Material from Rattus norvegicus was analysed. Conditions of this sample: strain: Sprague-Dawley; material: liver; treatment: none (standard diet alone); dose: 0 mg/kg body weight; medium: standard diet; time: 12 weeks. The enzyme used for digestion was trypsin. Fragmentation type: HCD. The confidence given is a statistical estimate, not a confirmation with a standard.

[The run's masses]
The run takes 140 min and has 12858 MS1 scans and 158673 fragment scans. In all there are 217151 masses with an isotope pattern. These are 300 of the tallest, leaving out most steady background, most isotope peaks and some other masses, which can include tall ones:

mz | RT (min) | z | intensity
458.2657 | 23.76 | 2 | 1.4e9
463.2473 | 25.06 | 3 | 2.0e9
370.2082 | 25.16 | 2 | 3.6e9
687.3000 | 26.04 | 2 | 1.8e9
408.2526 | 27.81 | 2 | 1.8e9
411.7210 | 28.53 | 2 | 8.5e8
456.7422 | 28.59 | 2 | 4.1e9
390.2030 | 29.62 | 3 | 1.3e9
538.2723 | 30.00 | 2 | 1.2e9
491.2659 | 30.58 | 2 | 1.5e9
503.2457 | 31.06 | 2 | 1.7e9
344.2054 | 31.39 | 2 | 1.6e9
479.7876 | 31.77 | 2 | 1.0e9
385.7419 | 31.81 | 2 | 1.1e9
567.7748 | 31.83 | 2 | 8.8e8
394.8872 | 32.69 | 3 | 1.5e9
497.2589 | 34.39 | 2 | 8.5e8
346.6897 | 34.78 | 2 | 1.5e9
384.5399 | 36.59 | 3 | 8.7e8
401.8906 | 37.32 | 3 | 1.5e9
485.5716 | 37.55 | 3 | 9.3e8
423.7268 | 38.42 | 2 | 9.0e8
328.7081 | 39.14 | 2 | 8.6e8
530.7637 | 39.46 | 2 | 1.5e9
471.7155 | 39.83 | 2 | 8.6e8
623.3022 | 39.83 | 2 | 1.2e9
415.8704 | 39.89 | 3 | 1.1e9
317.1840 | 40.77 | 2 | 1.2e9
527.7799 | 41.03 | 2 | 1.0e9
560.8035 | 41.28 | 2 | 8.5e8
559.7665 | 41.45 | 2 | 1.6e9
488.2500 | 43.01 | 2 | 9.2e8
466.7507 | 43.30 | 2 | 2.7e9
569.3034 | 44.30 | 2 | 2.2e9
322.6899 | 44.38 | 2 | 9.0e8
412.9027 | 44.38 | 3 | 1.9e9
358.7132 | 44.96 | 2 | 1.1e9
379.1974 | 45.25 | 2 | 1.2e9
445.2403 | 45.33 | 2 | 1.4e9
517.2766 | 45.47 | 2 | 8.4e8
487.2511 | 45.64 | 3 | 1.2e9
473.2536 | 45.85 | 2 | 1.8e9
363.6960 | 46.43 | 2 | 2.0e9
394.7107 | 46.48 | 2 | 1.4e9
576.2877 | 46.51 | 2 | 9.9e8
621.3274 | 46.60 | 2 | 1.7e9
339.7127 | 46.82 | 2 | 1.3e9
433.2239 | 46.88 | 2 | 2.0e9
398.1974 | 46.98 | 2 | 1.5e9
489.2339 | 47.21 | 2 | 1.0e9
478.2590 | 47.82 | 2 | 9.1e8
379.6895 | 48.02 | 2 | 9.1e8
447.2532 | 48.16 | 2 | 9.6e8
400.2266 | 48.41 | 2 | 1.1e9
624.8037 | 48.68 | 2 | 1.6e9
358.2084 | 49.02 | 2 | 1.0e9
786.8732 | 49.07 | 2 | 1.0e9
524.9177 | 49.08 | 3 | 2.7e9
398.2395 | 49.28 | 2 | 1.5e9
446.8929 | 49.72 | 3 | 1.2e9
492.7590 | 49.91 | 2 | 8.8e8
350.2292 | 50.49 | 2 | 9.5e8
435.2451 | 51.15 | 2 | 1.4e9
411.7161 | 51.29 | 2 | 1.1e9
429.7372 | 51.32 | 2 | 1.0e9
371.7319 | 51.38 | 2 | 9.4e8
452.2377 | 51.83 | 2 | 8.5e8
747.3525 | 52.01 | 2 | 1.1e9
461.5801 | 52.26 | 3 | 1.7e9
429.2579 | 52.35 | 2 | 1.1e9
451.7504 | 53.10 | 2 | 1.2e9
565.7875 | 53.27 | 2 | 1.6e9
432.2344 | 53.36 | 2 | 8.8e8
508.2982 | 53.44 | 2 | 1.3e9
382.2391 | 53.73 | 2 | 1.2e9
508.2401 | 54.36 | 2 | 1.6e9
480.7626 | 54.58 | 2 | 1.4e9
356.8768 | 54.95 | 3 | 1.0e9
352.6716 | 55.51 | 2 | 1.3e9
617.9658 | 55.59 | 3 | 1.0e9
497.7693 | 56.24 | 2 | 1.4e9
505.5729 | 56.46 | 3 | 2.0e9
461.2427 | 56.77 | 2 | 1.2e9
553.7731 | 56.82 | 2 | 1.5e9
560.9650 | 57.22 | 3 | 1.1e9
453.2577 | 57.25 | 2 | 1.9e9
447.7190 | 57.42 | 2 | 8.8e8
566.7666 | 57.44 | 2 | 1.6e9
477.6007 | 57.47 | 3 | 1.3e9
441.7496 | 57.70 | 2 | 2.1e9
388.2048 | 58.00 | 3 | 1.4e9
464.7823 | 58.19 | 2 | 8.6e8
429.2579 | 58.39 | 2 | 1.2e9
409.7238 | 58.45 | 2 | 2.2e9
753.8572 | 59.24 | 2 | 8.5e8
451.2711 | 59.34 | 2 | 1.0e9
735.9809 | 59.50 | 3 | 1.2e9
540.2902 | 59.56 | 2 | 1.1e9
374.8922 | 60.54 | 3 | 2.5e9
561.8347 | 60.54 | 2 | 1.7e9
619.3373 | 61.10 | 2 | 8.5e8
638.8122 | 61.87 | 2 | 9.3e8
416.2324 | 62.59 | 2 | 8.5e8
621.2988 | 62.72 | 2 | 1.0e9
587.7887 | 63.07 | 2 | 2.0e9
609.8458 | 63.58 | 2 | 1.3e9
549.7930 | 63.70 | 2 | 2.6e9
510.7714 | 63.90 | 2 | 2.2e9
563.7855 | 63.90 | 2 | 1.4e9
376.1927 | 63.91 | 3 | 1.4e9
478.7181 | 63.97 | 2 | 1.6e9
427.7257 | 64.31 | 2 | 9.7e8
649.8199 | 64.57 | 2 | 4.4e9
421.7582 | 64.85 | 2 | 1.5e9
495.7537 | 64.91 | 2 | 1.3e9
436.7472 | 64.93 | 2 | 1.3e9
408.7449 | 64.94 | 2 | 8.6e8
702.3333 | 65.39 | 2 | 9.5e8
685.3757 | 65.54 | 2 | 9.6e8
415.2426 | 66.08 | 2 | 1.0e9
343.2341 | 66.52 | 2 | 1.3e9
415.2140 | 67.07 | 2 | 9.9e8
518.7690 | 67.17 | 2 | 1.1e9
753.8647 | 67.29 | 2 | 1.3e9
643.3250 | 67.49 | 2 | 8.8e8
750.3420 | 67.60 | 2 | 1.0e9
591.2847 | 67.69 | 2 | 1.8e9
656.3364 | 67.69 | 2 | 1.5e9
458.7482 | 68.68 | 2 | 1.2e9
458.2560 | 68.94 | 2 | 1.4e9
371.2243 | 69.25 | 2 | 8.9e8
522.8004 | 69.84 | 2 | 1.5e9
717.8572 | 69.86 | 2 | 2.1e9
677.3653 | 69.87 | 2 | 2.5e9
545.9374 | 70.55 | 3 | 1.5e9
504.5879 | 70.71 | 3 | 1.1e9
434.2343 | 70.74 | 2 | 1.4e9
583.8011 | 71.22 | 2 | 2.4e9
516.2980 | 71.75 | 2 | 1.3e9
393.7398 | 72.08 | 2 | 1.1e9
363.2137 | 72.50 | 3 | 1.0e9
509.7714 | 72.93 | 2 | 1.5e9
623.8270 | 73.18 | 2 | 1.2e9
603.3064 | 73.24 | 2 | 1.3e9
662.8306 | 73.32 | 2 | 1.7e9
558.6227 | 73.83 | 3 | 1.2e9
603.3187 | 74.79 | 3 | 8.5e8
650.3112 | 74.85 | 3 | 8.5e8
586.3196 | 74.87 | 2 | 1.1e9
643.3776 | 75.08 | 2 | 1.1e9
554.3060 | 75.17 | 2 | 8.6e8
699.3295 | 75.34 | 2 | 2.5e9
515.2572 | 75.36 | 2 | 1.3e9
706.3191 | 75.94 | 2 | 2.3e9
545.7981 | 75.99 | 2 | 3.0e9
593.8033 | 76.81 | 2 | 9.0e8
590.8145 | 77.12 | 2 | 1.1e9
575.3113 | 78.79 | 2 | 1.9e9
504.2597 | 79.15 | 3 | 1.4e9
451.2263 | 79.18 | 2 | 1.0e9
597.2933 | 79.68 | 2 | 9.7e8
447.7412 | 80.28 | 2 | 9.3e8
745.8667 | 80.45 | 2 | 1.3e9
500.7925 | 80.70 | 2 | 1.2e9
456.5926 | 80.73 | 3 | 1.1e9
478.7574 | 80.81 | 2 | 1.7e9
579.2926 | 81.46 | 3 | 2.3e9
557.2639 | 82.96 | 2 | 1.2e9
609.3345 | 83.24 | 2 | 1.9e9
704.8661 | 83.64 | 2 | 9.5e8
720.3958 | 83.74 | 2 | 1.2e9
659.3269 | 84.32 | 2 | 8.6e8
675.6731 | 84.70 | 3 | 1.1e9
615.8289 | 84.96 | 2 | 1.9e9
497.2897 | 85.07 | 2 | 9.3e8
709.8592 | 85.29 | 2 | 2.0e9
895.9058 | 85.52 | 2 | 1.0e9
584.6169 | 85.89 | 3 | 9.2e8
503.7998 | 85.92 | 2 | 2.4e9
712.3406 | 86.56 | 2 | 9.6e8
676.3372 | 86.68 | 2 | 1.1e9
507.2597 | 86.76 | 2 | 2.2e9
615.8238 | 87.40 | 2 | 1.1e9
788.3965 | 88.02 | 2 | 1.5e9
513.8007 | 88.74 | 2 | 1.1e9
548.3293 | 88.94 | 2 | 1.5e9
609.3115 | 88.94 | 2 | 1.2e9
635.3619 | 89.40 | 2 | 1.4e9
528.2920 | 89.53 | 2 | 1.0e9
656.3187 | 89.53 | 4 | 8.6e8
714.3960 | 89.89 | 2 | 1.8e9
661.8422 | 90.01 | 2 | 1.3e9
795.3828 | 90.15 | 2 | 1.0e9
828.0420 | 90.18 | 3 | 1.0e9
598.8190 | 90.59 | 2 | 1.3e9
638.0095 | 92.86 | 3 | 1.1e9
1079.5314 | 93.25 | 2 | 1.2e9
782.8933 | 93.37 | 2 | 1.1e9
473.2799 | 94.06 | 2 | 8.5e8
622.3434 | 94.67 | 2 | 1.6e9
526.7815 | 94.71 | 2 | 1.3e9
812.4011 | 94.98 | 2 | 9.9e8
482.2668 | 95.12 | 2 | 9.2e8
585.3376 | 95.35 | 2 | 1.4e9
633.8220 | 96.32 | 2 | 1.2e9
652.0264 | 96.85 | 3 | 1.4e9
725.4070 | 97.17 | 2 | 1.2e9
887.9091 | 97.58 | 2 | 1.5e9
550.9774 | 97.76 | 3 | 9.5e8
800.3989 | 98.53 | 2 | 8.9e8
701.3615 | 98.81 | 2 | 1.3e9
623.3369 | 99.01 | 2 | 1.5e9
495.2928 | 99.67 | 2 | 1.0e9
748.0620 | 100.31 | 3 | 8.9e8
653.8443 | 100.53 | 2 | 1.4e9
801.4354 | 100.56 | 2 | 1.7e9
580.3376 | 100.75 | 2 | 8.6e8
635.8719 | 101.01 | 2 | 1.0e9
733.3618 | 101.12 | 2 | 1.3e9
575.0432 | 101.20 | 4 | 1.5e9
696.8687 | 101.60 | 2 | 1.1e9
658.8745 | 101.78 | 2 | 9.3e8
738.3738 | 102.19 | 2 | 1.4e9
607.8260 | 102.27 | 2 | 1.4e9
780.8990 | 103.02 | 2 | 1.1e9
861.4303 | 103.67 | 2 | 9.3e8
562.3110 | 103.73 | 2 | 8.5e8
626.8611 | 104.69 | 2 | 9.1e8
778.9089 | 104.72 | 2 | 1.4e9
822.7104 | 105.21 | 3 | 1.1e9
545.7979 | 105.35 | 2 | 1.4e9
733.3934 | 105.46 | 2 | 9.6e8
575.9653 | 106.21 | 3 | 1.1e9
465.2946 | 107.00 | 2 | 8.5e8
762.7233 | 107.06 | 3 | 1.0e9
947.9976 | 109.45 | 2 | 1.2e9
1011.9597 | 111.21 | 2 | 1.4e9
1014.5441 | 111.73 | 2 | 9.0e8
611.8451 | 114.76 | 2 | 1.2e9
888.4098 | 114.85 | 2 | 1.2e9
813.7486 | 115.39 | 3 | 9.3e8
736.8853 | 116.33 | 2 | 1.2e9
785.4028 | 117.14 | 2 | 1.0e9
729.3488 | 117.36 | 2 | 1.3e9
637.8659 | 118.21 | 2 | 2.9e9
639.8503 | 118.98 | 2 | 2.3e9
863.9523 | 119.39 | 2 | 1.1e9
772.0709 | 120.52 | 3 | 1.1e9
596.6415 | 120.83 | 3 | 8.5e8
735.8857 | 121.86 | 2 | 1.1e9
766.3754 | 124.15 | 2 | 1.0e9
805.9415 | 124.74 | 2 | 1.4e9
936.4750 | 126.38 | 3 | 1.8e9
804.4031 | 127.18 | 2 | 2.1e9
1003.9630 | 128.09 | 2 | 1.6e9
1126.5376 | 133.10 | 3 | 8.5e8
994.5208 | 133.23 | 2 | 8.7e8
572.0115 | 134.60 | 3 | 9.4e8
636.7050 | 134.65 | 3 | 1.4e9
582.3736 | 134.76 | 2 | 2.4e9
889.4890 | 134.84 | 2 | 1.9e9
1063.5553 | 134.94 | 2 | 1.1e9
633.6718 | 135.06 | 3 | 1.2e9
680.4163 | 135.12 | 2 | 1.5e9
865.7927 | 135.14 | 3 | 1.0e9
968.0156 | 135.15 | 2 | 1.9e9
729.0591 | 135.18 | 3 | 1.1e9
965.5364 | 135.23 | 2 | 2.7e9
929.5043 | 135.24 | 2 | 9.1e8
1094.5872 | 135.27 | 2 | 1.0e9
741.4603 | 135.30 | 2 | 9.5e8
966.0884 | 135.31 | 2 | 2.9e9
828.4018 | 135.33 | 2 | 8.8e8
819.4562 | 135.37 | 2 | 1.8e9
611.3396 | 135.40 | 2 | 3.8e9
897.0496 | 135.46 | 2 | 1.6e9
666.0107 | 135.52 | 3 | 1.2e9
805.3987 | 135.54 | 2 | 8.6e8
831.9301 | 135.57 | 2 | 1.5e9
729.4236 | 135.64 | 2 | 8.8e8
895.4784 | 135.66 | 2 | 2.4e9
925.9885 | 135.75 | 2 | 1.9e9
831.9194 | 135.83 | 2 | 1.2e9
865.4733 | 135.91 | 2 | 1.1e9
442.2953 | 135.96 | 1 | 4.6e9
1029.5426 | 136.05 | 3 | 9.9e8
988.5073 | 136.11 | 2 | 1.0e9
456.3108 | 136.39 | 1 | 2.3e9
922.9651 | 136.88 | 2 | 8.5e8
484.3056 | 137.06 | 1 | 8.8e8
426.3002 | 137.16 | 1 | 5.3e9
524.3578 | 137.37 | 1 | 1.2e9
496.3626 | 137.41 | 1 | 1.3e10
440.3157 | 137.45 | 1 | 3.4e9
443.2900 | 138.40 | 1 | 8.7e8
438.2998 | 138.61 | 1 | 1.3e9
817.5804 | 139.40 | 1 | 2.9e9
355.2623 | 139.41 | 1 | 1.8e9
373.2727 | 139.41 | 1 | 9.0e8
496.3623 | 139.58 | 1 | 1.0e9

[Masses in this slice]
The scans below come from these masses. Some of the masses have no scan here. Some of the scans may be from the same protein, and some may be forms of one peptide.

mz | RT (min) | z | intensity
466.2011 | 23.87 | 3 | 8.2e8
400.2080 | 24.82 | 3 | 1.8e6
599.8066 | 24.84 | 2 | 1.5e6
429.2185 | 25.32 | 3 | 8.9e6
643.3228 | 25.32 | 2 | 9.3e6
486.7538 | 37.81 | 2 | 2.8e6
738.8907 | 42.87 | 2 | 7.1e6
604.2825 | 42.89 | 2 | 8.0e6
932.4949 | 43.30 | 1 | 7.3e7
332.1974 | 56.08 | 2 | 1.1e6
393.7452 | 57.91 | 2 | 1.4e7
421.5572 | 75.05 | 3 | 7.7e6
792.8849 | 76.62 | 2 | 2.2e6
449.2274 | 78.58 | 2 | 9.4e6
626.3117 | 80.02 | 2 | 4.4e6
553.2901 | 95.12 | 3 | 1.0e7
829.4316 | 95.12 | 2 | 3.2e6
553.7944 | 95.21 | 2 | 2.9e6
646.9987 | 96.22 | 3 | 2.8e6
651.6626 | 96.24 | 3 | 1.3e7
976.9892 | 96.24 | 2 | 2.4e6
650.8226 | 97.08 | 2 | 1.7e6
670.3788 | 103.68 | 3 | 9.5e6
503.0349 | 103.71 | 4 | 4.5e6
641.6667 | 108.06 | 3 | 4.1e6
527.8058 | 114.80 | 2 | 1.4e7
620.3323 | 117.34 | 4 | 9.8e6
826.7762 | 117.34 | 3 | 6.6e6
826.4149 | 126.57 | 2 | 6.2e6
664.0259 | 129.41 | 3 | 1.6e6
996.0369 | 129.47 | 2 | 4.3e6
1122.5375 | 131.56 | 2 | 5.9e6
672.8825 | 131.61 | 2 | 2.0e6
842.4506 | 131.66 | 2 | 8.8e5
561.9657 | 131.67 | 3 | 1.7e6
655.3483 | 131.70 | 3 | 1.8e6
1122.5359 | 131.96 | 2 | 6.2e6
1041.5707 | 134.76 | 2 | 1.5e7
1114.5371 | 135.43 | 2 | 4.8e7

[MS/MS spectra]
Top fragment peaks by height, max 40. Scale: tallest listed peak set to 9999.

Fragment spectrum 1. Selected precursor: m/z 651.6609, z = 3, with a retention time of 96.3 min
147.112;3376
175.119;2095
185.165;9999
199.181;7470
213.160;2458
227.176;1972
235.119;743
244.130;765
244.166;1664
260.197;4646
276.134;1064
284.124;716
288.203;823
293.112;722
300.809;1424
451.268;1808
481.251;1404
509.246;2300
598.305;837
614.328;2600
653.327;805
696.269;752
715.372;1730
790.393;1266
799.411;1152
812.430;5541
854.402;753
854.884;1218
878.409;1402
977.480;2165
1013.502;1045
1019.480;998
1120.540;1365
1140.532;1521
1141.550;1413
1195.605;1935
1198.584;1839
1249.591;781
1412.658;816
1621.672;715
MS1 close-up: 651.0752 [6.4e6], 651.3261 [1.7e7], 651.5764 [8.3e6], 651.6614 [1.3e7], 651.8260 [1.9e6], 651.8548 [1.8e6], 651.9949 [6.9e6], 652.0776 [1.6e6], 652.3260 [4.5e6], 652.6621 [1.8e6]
First choice: LLQFDHGQSNPTYYIR at M+1
Assignment confidence: high
Labelled peaks:
y1 175.12
a2 199.18
b2 227.18
int. QF 276.13
y2 288.20
y3 451.27
y4 614.33
y5 715.37
y6 812.43
y14-H2O++ 854.40
y14-NH3++ 854.88
y8 1013.50
b10 1140.53
y9 1141.55
y10 1198.58

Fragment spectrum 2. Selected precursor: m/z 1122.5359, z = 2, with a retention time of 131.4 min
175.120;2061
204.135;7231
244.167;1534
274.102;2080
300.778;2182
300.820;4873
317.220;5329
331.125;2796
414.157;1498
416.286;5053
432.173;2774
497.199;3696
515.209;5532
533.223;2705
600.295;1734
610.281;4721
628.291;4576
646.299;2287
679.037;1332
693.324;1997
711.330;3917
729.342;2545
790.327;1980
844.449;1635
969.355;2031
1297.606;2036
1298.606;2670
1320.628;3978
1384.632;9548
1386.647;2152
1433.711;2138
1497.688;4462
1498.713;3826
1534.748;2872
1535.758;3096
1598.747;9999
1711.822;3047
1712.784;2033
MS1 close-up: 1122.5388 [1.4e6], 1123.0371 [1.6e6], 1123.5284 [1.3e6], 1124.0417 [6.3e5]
First choice: GSADTTITISDEDFM[Oxidation]EVVLGK
Assignment confidence: high
Labelled peaks:
y2 204.14
int. SAD 274.10
y3 317.22
b4 331.13
b5-H2O 414.16
y4 416.29
b5 432.17
b6-H2O 515.21
b6 533.22
b7-H2O 628.29
b7 646.30
b8-H2O 729.34
y11 1297.61
y11 13C 1298.61
y12-CH4SO 1320.63
y12 1384.63
y13-CH4SO 1433.71
y13 1497.69
y14 1598.75
y15 1711.82

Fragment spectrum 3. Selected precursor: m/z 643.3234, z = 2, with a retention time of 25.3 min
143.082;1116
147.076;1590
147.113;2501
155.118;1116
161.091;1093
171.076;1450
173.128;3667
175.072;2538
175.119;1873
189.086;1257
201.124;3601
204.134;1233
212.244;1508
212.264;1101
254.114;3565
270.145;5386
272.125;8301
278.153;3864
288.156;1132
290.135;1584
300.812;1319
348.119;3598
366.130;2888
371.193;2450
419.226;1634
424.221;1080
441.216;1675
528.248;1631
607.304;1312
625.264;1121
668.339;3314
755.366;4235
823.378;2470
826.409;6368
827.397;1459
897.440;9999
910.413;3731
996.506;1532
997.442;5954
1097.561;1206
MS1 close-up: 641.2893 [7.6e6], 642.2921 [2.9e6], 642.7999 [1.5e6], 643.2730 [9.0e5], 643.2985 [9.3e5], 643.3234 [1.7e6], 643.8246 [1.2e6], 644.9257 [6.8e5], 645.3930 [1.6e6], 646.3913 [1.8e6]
First choice: STTVAASPSHEAK
Assignment confidence: high
Labelled peaks:
int. AA 143.08
y1 147.11
a2 161.09
b2-H2O 171.08
b2 189.09
y2-NH3 201.12
b3-H2O 272.13
b3 290.14
b4-H2O 371.19
y6 668.34
y7 755.37
y8 826.41
y9 897.44
y10 996.51
y11 1097.56

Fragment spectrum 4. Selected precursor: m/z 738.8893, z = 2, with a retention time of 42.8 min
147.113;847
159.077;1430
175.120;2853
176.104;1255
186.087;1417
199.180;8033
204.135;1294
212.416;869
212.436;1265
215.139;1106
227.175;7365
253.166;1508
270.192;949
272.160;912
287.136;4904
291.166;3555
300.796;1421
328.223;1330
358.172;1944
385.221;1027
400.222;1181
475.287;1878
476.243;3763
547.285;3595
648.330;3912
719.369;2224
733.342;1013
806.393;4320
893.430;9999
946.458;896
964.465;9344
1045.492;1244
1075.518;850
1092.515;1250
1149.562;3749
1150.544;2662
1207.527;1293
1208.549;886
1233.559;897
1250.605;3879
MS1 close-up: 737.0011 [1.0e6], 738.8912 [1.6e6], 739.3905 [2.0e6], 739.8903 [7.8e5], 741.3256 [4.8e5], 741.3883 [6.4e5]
First choice: LLTGQASSATAGQSGK
Assignment confidence: high
Labelled peaks:
y1 147.11
int. TG 159.08
int. GQ 186.09
a2 199.18
y2 204.14
int. LT 215.14
b2 227.18
int. LTG 272.16
int. TGQ 287.14
y3 291.17
b3 328.22
int. TGQA 358.17
int. LTGQ 400.22
y5 476.24
y6 547.29
y7 648.33
y8 719.37
y9 806.39
y10 893.43
y11-H2O 946.46
y11 964.47
y12-NH3 1075.52
y12 1092.52
y13 1149.56
y14-NH3 1233.56
y14 1250.61

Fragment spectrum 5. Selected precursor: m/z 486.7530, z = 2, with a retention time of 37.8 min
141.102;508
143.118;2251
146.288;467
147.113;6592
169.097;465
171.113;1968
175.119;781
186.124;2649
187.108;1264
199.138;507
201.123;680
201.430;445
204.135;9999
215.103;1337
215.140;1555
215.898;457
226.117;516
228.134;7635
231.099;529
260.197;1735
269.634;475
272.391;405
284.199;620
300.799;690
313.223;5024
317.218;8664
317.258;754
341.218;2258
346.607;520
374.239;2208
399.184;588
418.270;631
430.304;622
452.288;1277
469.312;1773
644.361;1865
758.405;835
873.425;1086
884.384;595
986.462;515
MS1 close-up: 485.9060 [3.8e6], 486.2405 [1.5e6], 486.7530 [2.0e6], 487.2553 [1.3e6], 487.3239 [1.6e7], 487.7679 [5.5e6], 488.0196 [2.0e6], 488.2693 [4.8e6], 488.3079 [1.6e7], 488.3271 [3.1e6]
First choice: VDNPETAVK
Assignment confidence: high
Labelled peaks:
y1 147.11
a2 187.11
y4-NH3++ 201.12
b2 215.10
y3 317.22
int. PETA 399.18
y4 418.27
y6 644.36
y7 758.41
y8 873.43

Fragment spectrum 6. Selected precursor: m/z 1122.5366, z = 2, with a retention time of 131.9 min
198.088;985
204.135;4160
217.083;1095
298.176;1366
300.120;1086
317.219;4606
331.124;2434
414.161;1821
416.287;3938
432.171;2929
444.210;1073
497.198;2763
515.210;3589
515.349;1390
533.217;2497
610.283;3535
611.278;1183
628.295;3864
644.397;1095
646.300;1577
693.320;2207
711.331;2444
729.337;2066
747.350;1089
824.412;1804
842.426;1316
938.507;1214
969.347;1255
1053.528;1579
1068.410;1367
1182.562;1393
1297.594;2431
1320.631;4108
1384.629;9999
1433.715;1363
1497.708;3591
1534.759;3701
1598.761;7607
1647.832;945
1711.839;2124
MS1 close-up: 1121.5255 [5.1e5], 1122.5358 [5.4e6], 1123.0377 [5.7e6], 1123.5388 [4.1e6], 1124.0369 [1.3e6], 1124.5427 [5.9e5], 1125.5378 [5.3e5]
The same precursor as scan 2. Recurring here: that scan's y2, y3, y4, y11, y12, y13, y14 and y15.
First choice: GSADTTITISDEDFM[Oxidation]EVVLGK
Assignment confidence: high
Labelled peaks:
b3-H2O 198.09
y2 204.14
int. DT 217.08
y3 317.22
b4 331.12
b5-H2O 414.16
y4 416.29
b5 432.17
b6-H2O 515.21
y5 515.35
b6 533.22
b7-H2O 628.30
y6 644.40
b7 646.30
b8-H2O 729.34
b8 747.35
b9-H2O 842.43
y8 938.51
y9 1053.53
y10 1182.56
y11 1297.59
y12-CH4SO 1320.63
y12 1384.63
y13-CH4SO 1433.72
y13 1497.71
y14-CH4SO 1534.76
y14 1598.76
y15 1711.84

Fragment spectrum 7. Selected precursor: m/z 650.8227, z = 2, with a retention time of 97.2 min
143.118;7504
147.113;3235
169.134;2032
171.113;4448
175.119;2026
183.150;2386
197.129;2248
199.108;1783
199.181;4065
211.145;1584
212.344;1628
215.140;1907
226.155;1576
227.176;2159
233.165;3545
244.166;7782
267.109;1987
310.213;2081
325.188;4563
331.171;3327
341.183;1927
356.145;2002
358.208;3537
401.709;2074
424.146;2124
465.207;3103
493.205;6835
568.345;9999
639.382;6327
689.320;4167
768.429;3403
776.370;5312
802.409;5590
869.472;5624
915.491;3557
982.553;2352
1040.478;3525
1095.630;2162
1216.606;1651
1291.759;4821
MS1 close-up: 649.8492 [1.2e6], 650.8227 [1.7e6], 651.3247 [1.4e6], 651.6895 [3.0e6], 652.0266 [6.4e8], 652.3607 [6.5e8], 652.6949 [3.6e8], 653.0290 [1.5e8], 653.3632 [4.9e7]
First choice: FITYPFDQNR
Assignment confidence: medium
Labelled peaks:
y1 175.12
a2 233.17
y6 776.37
y8 1040.48

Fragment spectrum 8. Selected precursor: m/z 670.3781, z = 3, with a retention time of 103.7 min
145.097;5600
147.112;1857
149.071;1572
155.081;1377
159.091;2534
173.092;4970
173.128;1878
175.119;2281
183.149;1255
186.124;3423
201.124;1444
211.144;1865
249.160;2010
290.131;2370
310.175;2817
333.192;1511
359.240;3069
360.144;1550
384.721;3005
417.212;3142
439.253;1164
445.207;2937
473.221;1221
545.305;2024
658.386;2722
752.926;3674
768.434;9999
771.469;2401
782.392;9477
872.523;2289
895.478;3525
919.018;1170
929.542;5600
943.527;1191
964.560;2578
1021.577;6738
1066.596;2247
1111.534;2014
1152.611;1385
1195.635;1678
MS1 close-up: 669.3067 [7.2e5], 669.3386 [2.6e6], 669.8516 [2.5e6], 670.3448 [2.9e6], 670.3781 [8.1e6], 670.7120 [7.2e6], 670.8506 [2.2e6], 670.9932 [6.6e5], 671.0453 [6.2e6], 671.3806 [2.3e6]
First choice: TAFGKPLVEHGTILADIAR
Assignment confidence: high
Labelled peaks:
a2 145.10
b2-H2O 155.08
b2 173.09
y1 175.12
int. PL-CO 183.15
int. GK 186.12
int. PL 211.14
int. FGK 333.19
y3 359.24
int. PLVE 439.25
y5 545.31
y6 658.39
y14++ 752.93
b15++ 768.43
y7 771.47
y8 872.52
y17++ 919.02
y9 929.54
b9 943.53
y10 1066.60
y11 1195.64

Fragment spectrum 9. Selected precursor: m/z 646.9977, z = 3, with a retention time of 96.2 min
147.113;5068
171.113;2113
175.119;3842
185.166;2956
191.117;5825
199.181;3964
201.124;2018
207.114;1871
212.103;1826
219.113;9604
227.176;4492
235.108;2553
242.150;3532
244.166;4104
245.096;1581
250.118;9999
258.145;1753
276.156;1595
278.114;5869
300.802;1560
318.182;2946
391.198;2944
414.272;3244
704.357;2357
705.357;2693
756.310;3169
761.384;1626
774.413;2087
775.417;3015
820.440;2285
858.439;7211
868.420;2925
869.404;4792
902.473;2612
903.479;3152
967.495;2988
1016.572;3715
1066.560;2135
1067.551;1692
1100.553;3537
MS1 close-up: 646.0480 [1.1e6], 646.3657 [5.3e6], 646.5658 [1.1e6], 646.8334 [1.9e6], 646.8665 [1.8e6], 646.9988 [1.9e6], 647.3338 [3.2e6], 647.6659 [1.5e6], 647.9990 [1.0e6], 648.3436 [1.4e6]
First choice: HQQQSM[Oxidation]LLVPMDTPGIK
Assignment confidence: fairly high
Labelled peaks:
y1 147.11
y4 414.27
b6 756.31
y7 761.38
y8 858.44

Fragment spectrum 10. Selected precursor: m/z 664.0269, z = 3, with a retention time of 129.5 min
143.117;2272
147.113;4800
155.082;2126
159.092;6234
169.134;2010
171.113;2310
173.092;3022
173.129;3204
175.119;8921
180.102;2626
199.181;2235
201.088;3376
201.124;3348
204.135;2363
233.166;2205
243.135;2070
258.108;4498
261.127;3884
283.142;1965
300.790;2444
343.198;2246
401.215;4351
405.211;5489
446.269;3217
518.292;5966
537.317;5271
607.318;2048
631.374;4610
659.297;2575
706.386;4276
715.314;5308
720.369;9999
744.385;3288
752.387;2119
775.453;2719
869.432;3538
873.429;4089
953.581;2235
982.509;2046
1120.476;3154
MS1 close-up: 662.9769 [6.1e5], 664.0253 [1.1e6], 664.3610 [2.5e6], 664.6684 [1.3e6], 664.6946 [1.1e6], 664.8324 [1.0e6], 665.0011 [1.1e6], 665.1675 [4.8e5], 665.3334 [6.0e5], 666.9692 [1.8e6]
First choice: AEGLQTAVLTNNFLLSNGK
Assignment confidence: fairly high
Labelled peaks:
y1 147.11
a2 173.09
b2 201.09
y2 204.14
b3 258.11
int. LQT 343.20
y4 405.21
y5 518.29
y6 631.37
b8-H2O 752.39

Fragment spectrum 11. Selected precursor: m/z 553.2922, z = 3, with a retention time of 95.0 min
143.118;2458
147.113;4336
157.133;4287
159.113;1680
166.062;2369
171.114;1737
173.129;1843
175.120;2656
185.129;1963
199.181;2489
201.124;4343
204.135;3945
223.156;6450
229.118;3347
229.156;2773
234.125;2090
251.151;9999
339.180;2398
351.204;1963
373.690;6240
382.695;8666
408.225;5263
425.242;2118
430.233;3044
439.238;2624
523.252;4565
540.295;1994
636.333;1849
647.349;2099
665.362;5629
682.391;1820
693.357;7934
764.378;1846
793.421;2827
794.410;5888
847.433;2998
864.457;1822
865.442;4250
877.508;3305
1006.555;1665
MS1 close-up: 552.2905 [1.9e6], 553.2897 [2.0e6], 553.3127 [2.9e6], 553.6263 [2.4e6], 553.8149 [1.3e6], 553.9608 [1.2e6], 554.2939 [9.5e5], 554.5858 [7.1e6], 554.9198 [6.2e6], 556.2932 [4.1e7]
First choice: IHSVDLQATGLDGFGK
Assignment confidence: high
Labelled peaks:
int. GL-CO 143.12
y1 147.11
int. GL 171.11
int. DL-CO 201.12
y2 204.14
a2 223.16
int. DL 229.12
b2 251.15
y3 351.20
y4 408.23
y5 523.25
y6 636.33
b6-H2O 647.35
b6 665.36
y7 693.36
y15-NH3++ 764.38
b7 793.42
y8 794.41
b8-NH3 847.43
b8 864.46
y9 865.44

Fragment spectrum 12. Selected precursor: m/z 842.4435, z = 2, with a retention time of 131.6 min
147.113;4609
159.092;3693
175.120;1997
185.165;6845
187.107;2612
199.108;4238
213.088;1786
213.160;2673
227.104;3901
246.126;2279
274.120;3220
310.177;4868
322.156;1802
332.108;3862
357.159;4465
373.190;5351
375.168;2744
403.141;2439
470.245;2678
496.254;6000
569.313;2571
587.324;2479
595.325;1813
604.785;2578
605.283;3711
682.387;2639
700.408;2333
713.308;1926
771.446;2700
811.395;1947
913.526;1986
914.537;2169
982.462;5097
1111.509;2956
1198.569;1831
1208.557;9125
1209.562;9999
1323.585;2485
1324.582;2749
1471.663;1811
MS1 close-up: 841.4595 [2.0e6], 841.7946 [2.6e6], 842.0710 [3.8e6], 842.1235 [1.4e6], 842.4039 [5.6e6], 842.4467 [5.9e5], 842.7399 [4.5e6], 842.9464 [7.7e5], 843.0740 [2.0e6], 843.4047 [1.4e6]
First choice: KLYDQLLQFMEQK
Assignment confidence: low
Labelled peaks:
y1 147.11
Likely also present: LVC[Carbamidomethyl]LTLATDDVDPEGNESVWYK, charge 3, m/z 842.07; its peaks: b2 213.16, y2 310.18, b3 373.19, y3 496.25, b5 587.32, y4 595.33, b6 700.41, b7 771.45, y6 811.40, y8 982.46, y9 1111.51, y10 1208.56, y11 1323.59

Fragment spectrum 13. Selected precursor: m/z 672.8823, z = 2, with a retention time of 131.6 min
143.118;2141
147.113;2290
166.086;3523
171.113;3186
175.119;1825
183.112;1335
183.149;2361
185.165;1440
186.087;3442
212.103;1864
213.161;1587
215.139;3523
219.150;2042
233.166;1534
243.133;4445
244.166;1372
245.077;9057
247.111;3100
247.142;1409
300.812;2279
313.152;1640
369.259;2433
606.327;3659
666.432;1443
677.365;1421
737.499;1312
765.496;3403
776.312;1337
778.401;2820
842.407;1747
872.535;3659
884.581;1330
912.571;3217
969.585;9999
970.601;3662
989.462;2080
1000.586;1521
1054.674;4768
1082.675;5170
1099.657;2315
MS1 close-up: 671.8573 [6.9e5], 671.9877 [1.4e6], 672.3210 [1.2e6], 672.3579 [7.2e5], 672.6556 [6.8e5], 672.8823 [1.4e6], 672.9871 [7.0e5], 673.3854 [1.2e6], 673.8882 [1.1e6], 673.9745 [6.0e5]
First choice: VIRPLSVFGLED
Assignment confidence: high
Labelled peaks:
a2 185.17
b2 213.16
y2-H2O 245.08
b3 369.26
b6 666.43
b7 765.50
b8 912.57
b9 969.59
a10 1054.67
b10 1082.68

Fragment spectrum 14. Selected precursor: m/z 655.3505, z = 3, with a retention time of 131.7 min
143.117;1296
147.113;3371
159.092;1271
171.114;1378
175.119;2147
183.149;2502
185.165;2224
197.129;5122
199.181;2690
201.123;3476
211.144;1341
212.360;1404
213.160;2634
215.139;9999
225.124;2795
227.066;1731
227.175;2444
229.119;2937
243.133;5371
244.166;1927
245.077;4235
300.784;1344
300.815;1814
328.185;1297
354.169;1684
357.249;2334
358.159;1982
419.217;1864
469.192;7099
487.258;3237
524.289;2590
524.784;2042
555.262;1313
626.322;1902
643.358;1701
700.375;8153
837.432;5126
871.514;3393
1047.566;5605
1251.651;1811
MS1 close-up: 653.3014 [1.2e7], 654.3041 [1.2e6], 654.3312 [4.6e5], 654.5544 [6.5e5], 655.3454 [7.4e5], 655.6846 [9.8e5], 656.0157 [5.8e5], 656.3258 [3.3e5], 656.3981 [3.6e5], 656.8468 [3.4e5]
First choice: ELEDLLGFPLHGGVPNTR
Assignment confidence: fairly high
Labelled peaks:
int. LG-CO 143.12
int. LG 171.11
y1 175.12
int. PL-CO 183.15
int. VP 197.13
int. LL-CO 199.18
int. DL-CO 201.12
int. PL 211.14
a2 215.14
b2-H2O 225.12
int. ED-H2O 227.07
int. LL 227.18
int. DL 229.12
b2 243.13
int. ED 245.08
b3-H2O 354.17
int. LED 358.16
y8++ 419.22
b4-H2O 469.19
y4 487.26
y10++ 524.29
y12++ 626.32
y6 643.36
y7 700.38
y8 837.43
y10 1047.57
y12 1251.65

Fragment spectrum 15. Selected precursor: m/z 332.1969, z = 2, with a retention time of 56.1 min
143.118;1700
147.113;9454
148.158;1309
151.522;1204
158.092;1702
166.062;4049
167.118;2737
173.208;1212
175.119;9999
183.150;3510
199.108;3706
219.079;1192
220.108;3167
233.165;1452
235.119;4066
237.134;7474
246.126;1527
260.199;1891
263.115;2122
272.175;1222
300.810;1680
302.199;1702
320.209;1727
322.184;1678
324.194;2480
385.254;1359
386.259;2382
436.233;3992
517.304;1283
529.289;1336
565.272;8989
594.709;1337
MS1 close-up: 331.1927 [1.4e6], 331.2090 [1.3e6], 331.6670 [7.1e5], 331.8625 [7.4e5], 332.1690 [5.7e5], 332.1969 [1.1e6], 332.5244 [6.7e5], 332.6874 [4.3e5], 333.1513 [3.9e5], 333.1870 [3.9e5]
First choice: no confident match

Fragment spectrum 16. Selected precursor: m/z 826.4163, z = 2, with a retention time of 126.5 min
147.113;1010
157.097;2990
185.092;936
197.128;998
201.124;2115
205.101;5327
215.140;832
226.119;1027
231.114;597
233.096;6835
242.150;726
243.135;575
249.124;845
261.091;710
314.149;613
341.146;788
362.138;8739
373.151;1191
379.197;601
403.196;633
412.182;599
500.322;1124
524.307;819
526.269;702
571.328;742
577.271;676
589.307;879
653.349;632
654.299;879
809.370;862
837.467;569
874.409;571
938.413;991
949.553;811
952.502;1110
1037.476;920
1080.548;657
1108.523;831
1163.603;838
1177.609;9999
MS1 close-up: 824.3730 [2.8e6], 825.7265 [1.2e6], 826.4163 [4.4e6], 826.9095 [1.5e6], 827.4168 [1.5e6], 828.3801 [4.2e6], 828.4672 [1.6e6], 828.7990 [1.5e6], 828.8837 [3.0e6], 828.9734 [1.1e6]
First choice: TMEIPQDALETYLK
Assignment confidence: high
Labelled peaks:
y1 147.11
a2 205.10
int. EI-CO 215.14
int. PQ 226.12
b2 233.10
int. EI 243.14
int. ME 261.09
int. PQD 341.15
b3 362.14
int. PQDA 412.18
y4 524.31
y10++ 589.31
y5 653.35
y7 837.47
y8 952.50
y9 1080.55
y10 1177.61

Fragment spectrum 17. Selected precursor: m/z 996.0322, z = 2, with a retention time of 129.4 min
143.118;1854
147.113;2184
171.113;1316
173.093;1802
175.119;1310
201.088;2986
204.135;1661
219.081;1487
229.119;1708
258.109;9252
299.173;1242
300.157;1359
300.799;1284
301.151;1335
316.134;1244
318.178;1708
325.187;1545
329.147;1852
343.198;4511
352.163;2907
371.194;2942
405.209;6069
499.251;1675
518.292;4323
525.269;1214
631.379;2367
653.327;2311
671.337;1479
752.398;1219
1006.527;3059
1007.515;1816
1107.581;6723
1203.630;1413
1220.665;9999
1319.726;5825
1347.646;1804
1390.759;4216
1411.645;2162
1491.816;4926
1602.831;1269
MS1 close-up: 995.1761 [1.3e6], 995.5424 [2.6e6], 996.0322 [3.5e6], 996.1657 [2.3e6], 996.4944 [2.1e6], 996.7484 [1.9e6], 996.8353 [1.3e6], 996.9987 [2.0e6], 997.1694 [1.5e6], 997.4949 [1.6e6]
First choice: AEGLQTAVLTNNFLLSNGK at M+1
Assignment confidence: high
Labelled peaks:
int. GL-CO 143.12
y1 147.11
int. GL 171.11
a2 173.09
b2 201.09
y2 204.14
b3 258.11
int. GLQ 299.17
int. EGL 300.16
y3-NH3 301.15
y3 318.18
a4 343.20
b4 371.19
y4 405.21
b5 499.25
y5 518.29
y6 631.38
b7-H2O 653.33
b7 671.34
b8-H2O 752.40
y9 1006.53
y10 1107.58
y11-NH3 1203.63
y11 1220.67
y12 1319.73
y13 1390.76
y14 1491.82

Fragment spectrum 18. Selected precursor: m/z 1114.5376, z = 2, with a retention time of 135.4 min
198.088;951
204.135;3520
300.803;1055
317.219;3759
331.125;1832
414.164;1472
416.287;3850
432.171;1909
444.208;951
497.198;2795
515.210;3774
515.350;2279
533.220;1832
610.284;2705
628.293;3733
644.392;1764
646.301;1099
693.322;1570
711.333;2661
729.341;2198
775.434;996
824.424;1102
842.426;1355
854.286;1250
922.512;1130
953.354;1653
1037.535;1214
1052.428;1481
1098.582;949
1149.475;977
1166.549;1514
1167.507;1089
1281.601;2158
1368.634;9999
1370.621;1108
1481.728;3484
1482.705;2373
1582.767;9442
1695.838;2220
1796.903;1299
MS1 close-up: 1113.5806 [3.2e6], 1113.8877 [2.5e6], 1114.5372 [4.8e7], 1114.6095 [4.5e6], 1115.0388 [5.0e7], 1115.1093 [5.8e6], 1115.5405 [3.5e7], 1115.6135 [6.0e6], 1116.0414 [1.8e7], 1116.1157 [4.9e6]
Relative to scan 2, the neutral mass is about 16.00 Da lighter. Recurring here: scan 2's b4, b5, b6, b7, y2, y3 and y4. Moved by the same mass: that scan's y11 to 1281.60, y12 to 1368.63, y14 to 1582.77, y15 to 1695.84.
First choice: GSADTTITISDEDFMEVVLGK
Assignment confidence: high
Labelled peaks:
b3-H2O 198.09
y2 204.14
y3 317.22
b4 331.13
b5-H2O 414.16
y4 416.29
b5 432.17
b6-H2O 515.21
y5 515.35
b6 533.22
b7-H2O 628.29
y6 644.39
b7 646.30
b8-H2O 729.34
y7 775.43
b9-H2O 842.43
y8 922.51
y9 1037.54
y11 1281.60
y12 1368.63
y13 1481.73
y14 1582.77
y15 1695.84
y16 1796.90

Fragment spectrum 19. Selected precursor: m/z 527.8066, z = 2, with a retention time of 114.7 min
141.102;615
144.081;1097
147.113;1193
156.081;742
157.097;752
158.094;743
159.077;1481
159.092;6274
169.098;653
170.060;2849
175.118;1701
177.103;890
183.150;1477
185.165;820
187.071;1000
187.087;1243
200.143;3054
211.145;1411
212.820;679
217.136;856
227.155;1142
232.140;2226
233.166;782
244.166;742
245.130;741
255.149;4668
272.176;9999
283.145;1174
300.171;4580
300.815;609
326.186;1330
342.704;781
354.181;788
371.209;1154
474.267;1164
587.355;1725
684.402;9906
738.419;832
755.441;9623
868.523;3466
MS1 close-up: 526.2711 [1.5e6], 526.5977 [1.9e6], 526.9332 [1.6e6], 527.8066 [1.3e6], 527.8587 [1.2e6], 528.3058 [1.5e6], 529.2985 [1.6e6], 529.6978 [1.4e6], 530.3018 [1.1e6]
First choice: WLAPLLEGR
Assignment confidence: high
Labelled peaks:
int. AP-CO 141.10
y1-NH3 158.09
int. EG-CO 159.08
imm(W) 159.09
int. AP 169.10
y1 175.12
int. PL-CO 183.15
int. EG 187.07
int. PL 211.15
y2 232.14
a2 272.18
b2 300.17
y6++ 342.70
b3 371.21
y4 474.27
y5 587.36
y6 684.40
y7-NH3 738.42
y7 755.44
y8 868.52

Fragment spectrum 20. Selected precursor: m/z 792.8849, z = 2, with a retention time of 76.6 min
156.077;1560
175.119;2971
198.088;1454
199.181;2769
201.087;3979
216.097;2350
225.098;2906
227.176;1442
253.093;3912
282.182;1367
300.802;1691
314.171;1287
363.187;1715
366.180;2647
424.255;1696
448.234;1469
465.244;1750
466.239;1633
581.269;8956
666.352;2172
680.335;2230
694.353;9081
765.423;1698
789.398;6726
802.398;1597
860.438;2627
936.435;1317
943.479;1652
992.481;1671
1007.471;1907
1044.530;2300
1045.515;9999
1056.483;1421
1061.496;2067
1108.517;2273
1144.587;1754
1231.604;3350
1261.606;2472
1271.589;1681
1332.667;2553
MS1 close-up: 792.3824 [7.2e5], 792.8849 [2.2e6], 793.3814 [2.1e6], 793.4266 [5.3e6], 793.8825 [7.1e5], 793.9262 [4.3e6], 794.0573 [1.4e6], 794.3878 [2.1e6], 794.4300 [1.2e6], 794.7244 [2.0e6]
First choice: EAIYTAM[Oxidation]NQVLC[Carbamidomethyl]R
Assignment confidence: fairly high
Labelled peaks:
y1 175.12
b2 201.09
b3 314.17
y3 448.23
y6 789.40
y7 936.44
y8-CH4SO 943.48
y8 1007.47
y9-CH4SO 1044.53
y9 1108.52
y10 1271.59

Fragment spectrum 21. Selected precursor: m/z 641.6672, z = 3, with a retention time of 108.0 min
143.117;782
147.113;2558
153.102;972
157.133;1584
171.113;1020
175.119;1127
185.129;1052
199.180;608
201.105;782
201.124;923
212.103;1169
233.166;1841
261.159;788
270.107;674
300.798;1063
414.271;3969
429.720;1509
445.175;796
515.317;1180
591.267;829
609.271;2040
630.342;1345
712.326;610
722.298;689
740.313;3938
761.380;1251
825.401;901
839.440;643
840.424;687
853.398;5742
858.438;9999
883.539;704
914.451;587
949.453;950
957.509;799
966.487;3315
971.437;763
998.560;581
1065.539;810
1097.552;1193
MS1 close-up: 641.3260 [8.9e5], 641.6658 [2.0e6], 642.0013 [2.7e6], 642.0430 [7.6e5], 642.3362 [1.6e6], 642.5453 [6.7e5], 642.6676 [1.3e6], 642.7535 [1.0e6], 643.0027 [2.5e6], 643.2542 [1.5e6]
Compared with scan 9, the neutral mass is about 15.99 Da lighter. The peaks in common include that scan's y1, y4, y7 and y8. Moved by the same mass: that scan's b6 to 740.31.
First choice: HQQQSMLLVPMDTPGIK
Assignment confidence: high
Labelled peaks:
int. GI-CO 143.12
y1 147.11
int. GI 171.11
y4 414.27
y8++ 429.72
int. PMDT 445.18
y5 515.32
b5-H2O 591.27
b5 609.27
y6 630.34
b6-H2O 722.30
b6 740.31
y7 761.38
a7 825.40
y8-H2O 840.42
b7 853.40
y8 858.44
b8-NH3 949.45
y9 957.51
b8 966.49
b9 1065.54

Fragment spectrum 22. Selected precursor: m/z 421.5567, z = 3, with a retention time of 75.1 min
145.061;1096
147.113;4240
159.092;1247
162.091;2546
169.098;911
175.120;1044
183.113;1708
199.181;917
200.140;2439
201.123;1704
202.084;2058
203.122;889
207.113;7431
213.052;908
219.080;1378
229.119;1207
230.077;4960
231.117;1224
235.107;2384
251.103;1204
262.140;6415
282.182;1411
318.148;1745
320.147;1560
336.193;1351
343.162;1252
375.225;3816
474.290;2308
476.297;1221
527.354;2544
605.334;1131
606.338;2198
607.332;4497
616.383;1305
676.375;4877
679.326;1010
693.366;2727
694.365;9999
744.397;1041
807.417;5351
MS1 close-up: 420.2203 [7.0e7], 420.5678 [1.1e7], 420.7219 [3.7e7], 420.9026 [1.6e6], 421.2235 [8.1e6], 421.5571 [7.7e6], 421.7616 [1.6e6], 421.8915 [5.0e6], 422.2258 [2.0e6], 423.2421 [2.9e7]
First choice: LDNLMFRPEK
Assignment confidence: high
Labelled peaks:
y1 147.11
a2 201.12
b2 229.12
b3 343.16
y5 676.38
y6 807.42

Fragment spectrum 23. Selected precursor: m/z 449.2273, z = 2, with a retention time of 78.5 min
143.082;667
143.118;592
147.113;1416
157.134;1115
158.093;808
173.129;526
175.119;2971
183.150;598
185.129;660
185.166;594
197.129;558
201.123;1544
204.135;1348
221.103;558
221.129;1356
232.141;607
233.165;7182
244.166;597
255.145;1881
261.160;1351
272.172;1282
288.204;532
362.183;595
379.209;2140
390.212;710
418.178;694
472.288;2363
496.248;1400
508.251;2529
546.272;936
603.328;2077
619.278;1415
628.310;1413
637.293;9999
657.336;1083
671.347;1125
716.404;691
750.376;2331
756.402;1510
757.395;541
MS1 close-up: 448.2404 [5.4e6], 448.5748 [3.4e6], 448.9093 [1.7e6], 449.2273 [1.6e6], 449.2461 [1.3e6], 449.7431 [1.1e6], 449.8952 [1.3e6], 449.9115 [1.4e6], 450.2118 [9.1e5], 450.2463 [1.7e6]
First choice: FLEEFGR
Assignment confidence: high
Labelled peaks:
y1-NH3 158.09
y1 175.12
y2 232.14
a2 233.17
b2 261.16
y3-NH3 362.18
y3 379.21
y4 508.25
y5-H2O 619.28
y5 637.29
y6 750.38
Likely also present: KC[Carbamidomethyl]EPIIMTVPR, charge 3, m/z 448.58; its peaks: y2 272.17, b3 418.18, y4 472.29, y5 603.33, b5 628.31

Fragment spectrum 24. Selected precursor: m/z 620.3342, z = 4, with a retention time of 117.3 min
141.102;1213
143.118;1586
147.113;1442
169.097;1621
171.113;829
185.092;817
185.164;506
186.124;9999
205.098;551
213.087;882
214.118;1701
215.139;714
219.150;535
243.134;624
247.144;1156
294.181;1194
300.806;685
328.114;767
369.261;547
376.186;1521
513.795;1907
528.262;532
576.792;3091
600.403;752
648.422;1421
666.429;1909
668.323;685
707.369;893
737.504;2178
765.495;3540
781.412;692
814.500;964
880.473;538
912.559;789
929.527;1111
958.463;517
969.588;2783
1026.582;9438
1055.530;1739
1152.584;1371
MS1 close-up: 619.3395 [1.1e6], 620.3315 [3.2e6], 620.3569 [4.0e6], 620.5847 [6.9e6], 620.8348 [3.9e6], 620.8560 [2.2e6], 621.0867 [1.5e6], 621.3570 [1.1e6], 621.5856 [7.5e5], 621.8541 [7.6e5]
Compared with scan 13, the neutral mass is about 1133.56 Da heavier. The peaks in common include that scan's b3, b6, b7, b8 and b9.
First choice: VIRPLSVFGLEDPPGGHGEVQFK
Assignment confidence: high
Labelled peaks:
y1 147.11
a2 185.16
y2 294.18
b3 369.26
y10++ 528.26
y11++ 576.79
b6-H2O 648.42
b6 666.43
y6 707.37
a7 737.50
b7 765.50
b8 912.56
y9 958.46
b9 969.59
y10 1055.53
y11 1152.58

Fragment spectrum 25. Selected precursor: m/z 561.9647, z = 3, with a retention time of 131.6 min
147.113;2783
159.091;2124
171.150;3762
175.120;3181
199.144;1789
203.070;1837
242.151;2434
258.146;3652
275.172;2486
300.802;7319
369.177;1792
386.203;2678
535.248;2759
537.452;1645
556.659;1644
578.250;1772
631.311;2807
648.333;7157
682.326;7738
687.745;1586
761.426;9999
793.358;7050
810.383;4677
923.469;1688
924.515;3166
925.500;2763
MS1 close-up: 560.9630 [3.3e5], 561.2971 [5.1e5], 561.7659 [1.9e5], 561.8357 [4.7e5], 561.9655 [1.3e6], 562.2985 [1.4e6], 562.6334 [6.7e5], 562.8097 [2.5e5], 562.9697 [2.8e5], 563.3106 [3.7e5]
First choice: KLYDQLLQFMEQK
Assignment confidence: high
Labelled peaks:
y1 147.11
int. QL 242.15
y2-NH3 258.15
y2 275.17
y3-H2O 386.20
y4 535.25
b5-NH3 631.31
b5 648.33
y5 682.33
b6 761.43
y6-NH3 793.36
y6 810.38
y7 923.47

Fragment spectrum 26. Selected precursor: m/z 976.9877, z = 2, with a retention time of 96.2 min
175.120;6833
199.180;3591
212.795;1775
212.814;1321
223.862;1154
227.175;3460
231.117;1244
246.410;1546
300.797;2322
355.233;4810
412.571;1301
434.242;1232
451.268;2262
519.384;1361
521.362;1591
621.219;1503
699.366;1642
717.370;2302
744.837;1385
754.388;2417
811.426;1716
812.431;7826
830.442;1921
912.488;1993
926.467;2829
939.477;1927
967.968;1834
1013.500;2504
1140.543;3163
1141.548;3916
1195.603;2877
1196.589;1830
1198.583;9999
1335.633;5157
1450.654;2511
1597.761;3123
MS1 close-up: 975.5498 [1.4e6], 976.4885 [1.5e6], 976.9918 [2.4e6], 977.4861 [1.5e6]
First choice: LLQFDHGQSNPTYYIR at M+1
Assignment confidence: high
Labelled peaks:
y1 175.12
a2 199.18
b2 227.18
b3 355.23
y3-NH3 434.24
y3 451.27
b6 754.39
y6 812.43
y7 926.47
b8 939.48
precursor-NH3++ 967.97
y8 1013.50
b10 1140.54
y9 1141.55
y10 1198.58
y11 1335.63
y12 1450.65
y13 1597.76

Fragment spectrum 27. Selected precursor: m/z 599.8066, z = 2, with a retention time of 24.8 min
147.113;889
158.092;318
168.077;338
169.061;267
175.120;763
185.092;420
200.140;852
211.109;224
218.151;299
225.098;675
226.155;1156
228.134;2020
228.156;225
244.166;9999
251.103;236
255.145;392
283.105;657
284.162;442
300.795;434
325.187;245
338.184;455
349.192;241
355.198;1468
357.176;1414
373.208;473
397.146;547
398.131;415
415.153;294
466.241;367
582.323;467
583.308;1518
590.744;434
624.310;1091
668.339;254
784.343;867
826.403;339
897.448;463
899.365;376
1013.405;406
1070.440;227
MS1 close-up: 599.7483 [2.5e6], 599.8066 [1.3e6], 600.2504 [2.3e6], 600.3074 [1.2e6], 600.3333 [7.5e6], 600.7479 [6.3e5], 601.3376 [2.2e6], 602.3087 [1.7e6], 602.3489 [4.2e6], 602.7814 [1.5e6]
Against scan 3, this peptide measures about 87.03 Da lighter. The peaks in common include scan 3's y1, y6, y8 and y9.
First choice: TTVAASPSHEAK
Assignment confidence: fairly high
Labelled peaks:
y1 147.11
b2-H2O 185.09
y2-H2O 200.14
y2 218.15
b3-H2O 284.16
b4-H2O 355.20
b4 373.21
y4-H2O 466.24
y6 668.34
y8 826.40
y9 897.45

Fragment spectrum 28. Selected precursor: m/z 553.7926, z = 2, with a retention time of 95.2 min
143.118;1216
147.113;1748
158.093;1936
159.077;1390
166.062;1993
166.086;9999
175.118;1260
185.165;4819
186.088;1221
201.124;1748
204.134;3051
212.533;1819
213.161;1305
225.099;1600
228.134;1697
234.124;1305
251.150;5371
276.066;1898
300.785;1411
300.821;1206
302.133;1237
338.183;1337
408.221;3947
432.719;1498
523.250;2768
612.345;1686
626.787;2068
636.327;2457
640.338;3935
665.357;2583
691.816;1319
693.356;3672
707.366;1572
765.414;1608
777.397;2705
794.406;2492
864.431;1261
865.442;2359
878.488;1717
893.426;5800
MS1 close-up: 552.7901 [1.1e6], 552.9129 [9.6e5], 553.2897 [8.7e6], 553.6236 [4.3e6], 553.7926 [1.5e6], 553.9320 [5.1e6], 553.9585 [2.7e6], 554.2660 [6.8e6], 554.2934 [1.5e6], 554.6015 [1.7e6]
Against scan 11, the neutral mass is about 551.28 Da lighter. The peaks in common include that scan's y1, y2, y4, y5, y7, y8 and y9.
First choice: LQATGLDGFGK
Assignment confidence: fairly high
Labelled peaks:
y1 147.11
y2 204.13
y4 408.22
y5 523.25
y7 693.36
y8 794.41
y9 865.44

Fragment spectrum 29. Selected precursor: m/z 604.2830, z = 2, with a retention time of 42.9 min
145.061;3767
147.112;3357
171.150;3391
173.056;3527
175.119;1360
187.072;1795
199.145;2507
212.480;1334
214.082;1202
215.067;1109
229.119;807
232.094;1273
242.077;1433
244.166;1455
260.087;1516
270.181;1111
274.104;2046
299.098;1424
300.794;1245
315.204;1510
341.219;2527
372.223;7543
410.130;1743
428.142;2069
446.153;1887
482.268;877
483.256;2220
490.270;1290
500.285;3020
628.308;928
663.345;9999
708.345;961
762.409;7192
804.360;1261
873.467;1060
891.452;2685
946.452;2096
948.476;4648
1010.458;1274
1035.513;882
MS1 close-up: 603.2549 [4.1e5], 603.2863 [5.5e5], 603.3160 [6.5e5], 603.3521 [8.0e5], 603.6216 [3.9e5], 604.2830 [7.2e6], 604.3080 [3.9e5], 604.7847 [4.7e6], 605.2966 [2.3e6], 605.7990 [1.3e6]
First choice: N[Deamidated]GSGEVYQGPAK
Assignment confidence: high
Labelled peaks:
a2 145.06
y1 147.11
b2 173.06
int. GE 187.07
int. EV 229.12
a3 232.09
b3-H2O 242.08
b3 260.09
int. SGE 274.10
b4-H2O 299.10
y3 315.20
y4 372.22
b5-H2O 428.14
b5 446.15
y5-NH3 483.26
y5 500.29
y6 663.35
y7 762.41
y8 891.45
y9 948.48
y10 1035.51

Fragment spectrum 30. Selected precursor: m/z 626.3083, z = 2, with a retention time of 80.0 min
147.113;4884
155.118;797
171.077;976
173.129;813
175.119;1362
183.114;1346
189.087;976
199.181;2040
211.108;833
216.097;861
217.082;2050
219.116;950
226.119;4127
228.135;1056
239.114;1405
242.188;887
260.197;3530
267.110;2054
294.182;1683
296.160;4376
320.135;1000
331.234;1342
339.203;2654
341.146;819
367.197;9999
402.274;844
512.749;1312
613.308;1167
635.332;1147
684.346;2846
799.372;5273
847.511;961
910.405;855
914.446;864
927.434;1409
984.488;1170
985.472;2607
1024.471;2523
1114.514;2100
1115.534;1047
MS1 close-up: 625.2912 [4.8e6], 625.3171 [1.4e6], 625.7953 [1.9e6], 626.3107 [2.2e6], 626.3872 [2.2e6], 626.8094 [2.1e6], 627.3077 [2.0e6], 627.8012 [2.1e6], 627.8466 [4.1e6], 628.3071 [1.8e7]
First choice: LNPQN[Deamidated]AFFSGR
Assignment confidence: high
Labelled peaks:
y1 175.12
b2-NH3 211.11
b2 228.14
int. PQN[Deamidated] 341.15
y9++ 512.75
y5 613.31
y6 684.35
y7 799.37
y8-NH3 910.41
y8 927.43
y9 1024.47

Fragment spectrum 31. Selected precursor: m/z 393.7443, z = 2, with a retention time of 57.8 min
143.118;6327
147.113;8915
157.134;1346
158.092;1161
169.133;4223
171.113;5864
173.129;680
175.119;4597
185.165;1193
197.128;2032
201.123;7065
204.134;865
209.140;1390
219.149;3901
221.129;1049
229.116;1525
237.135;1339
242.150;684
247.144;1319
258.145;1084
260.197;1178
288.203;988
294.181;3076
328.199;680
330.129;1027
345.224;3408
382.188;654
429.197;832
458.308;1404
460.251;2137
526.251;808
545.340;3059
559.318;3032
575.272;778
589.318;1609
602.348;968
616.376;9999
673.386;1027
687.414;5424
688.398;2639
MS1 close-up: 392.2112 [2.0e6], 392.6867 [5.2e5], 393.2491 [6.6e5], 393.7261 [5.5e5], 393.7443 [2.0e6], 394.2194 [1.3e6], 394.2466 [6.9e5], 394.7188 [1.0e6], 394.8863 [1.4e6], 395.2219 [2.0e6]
First choice: VAASLGIR
Assignment confidence: high
Labelled peaks:
a2 143.12
y1-NH3 158.09
b2 171.11
int. SL-CO 173.13
y1 175.12
int. SL 201.12
b3 242.15
int. SLG 258.15
y2 288.20
y3-NH3 328.20
y3 345.22
y4 458.31
y5 545.34
y6 616.38
y7 687.41

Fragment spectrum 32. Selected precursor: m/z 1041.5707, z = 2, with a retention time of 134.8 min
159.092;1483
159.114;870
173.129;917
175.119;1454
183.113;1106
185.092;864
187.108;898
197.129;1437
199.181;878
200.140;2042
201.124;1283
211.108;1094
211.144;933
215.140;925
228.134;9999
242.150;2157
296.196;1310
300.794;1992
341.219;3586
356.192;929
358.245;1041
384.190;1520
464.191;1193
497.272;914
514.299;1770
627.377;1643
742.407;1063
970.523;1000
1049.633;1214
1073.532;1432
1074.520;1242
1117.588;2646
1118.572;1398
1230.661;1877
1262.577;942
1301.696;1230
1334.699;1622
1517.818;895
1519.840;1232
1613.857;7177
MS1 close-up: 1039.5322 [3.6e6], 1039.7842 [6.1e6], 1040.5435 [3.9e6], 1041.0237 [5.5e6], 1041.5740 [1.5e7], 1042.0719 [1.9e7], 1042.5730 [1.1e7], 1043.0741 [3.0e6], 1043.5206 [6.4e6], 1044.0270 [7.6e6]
First choice: LNLQPSQAIFLDDLGPNVK
Assignment confidence: high
Labelled peaks:
int. PS 185.09
a2 200.14
b2-NH3 211.11
b2 228.13
int. LQ 242.15
b3 341.22
int. NLQ 356.19
int. PSQA 384.19
y5-NH3 497.27
y5 514.30
y6 627.38
y7 742.41
y9 970.52
y10 1117.59
y11 1230.66
y12 1301.70
y15 1613.86

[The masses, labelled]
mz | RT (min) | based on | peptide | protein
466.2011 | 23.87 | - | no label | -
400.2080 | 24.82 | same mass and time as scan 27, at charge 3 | TTVAASPSHEAK | Acad10
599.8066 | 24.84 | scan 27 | TTVAASPSHEAK | Acad10
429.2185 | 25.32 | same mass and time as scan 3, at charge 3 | STTVAASPSHEAK | Acad10
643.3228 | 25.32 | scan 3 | STTVAASPSHEAK | Acad10
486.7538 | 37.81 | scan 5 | VDNPETAVK | Acad10
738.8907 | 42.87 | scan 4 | LLTGQASSATAGQSGK | Acad10
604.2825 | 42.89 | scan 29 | N[Deamidated]GSGEVYQGPAK | Hsd17b4
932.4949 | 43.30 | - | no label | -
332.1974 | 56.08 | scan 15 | no label | -
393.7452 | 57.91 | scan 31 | VAASLGIR | Acad10
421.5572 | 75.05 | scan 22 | LDNLMFRPEK | Acad10
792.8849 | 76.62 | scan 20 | EAIYTAM[Oxidation]NQVLC[Carbamidomethyl]R | Acad10
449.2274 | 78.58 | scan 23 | FLEEFGR | Acad10
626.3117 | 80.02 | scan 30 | LNPQN[Deamidated]AFFSGR | Hsd17b4
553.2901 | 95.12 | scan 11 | IHSVDLQATGLDGFGK | Acad10
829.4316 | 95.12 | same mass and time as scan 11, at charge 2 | IHSVDLQATGLDGFGK | Acad10
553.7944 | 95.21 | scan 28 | LQATGLDGFGK | Acad10
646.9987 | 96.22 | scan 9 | HQQQSM[Oxidation]LLVPMDTPGIK | Acad10
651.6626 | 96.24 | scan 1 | LLQFDHGQSNPTYYIR at M+1 | Acad10
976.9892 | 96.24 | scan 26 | LLQFDHGQSNPTYYIR at M+1 | Acad10
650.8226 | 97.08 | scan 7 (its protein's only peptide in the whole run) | FITYPFDQNR (uncertain) | Paf1, if the peptide is right (rests on one peptide)
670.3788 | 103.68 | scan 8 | TAFGKPLVEHGTILADIAR | Acad10
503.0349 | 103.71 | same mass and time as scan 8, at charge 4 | TAFGKPLVEHGTILADIAR | Acad10
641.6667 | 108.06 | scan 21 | HQQQSMLLVPMDTPGIK | Acad10
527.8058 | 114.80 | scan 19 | WLAPLLEGR | Acad10
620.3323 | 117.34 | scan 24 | VIRPLSVFGLEDPPGGHGEVQFK | Acad10
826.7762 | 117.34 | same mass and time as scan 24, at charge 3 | VIRPLSVFGLEDPPGGHGEVQFK | Acad10
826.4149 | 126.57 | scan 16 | TMEIPQDALETYLK | Acad10
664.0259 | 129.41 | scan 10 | AEGLQTAVLTNNFLLSNGK | Acad10
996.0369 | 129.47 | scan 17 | AEGLQTAVLTNNFLLSNGK at M+1 | Acad10
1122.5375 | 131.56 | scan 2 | GSADTTITISDEDFM[Oxidation]EVVLGK | Hsd17b4
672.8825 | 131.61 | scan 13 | VIRPLSVFGLED | Acad10
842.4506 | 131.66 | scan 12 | KLYDQLLQFMEQK (uncertain) | Acad10, if the peptide is right
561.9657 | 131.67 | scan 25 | KLYDQLLQFMEQK | Acad10
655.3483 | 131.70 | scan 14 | ELEDLLGFPLHGGVPNTR | Acad10
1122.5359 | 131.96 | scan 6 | GSADTTITISDEDFM[Oxidation]EVVLGK | Hsd17b4
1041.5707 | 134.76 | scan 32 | LNLQPSQAIFLDDLGPNVK | Acad10
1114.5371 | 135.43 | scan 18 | GSADTTITISDEDFMEVVLGK | Hsd17b4

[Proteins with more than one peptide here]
- Scans 1, 3, 4, 5, 8, 9, 10, 11, 13, 14, 16, 17, 19, 20, 21, 22, 23, 24, 25, 26, 27, 28, 31 and 32: 21 peptides of Acyl-CoA dehydrogenase family, member 10 (Acad10, A0ABZ3NNP8). These scans cover residues 101-107, 147-165, 201-227, 231-257, 262-275, 288-303, 385-413, 466-475, 569-584, 637-649, 665-677, 779-787, 851-890 and 944-962 of its 1100 residues. Scan 12 may belong here too.
- Scans 2, 6, 18, 29 and 30: 3 peptides of Peroxisomal multifunctional enzyme type 2 (Hsd17b4, P97852). These scans cover residues 669-712 of its 735 residues.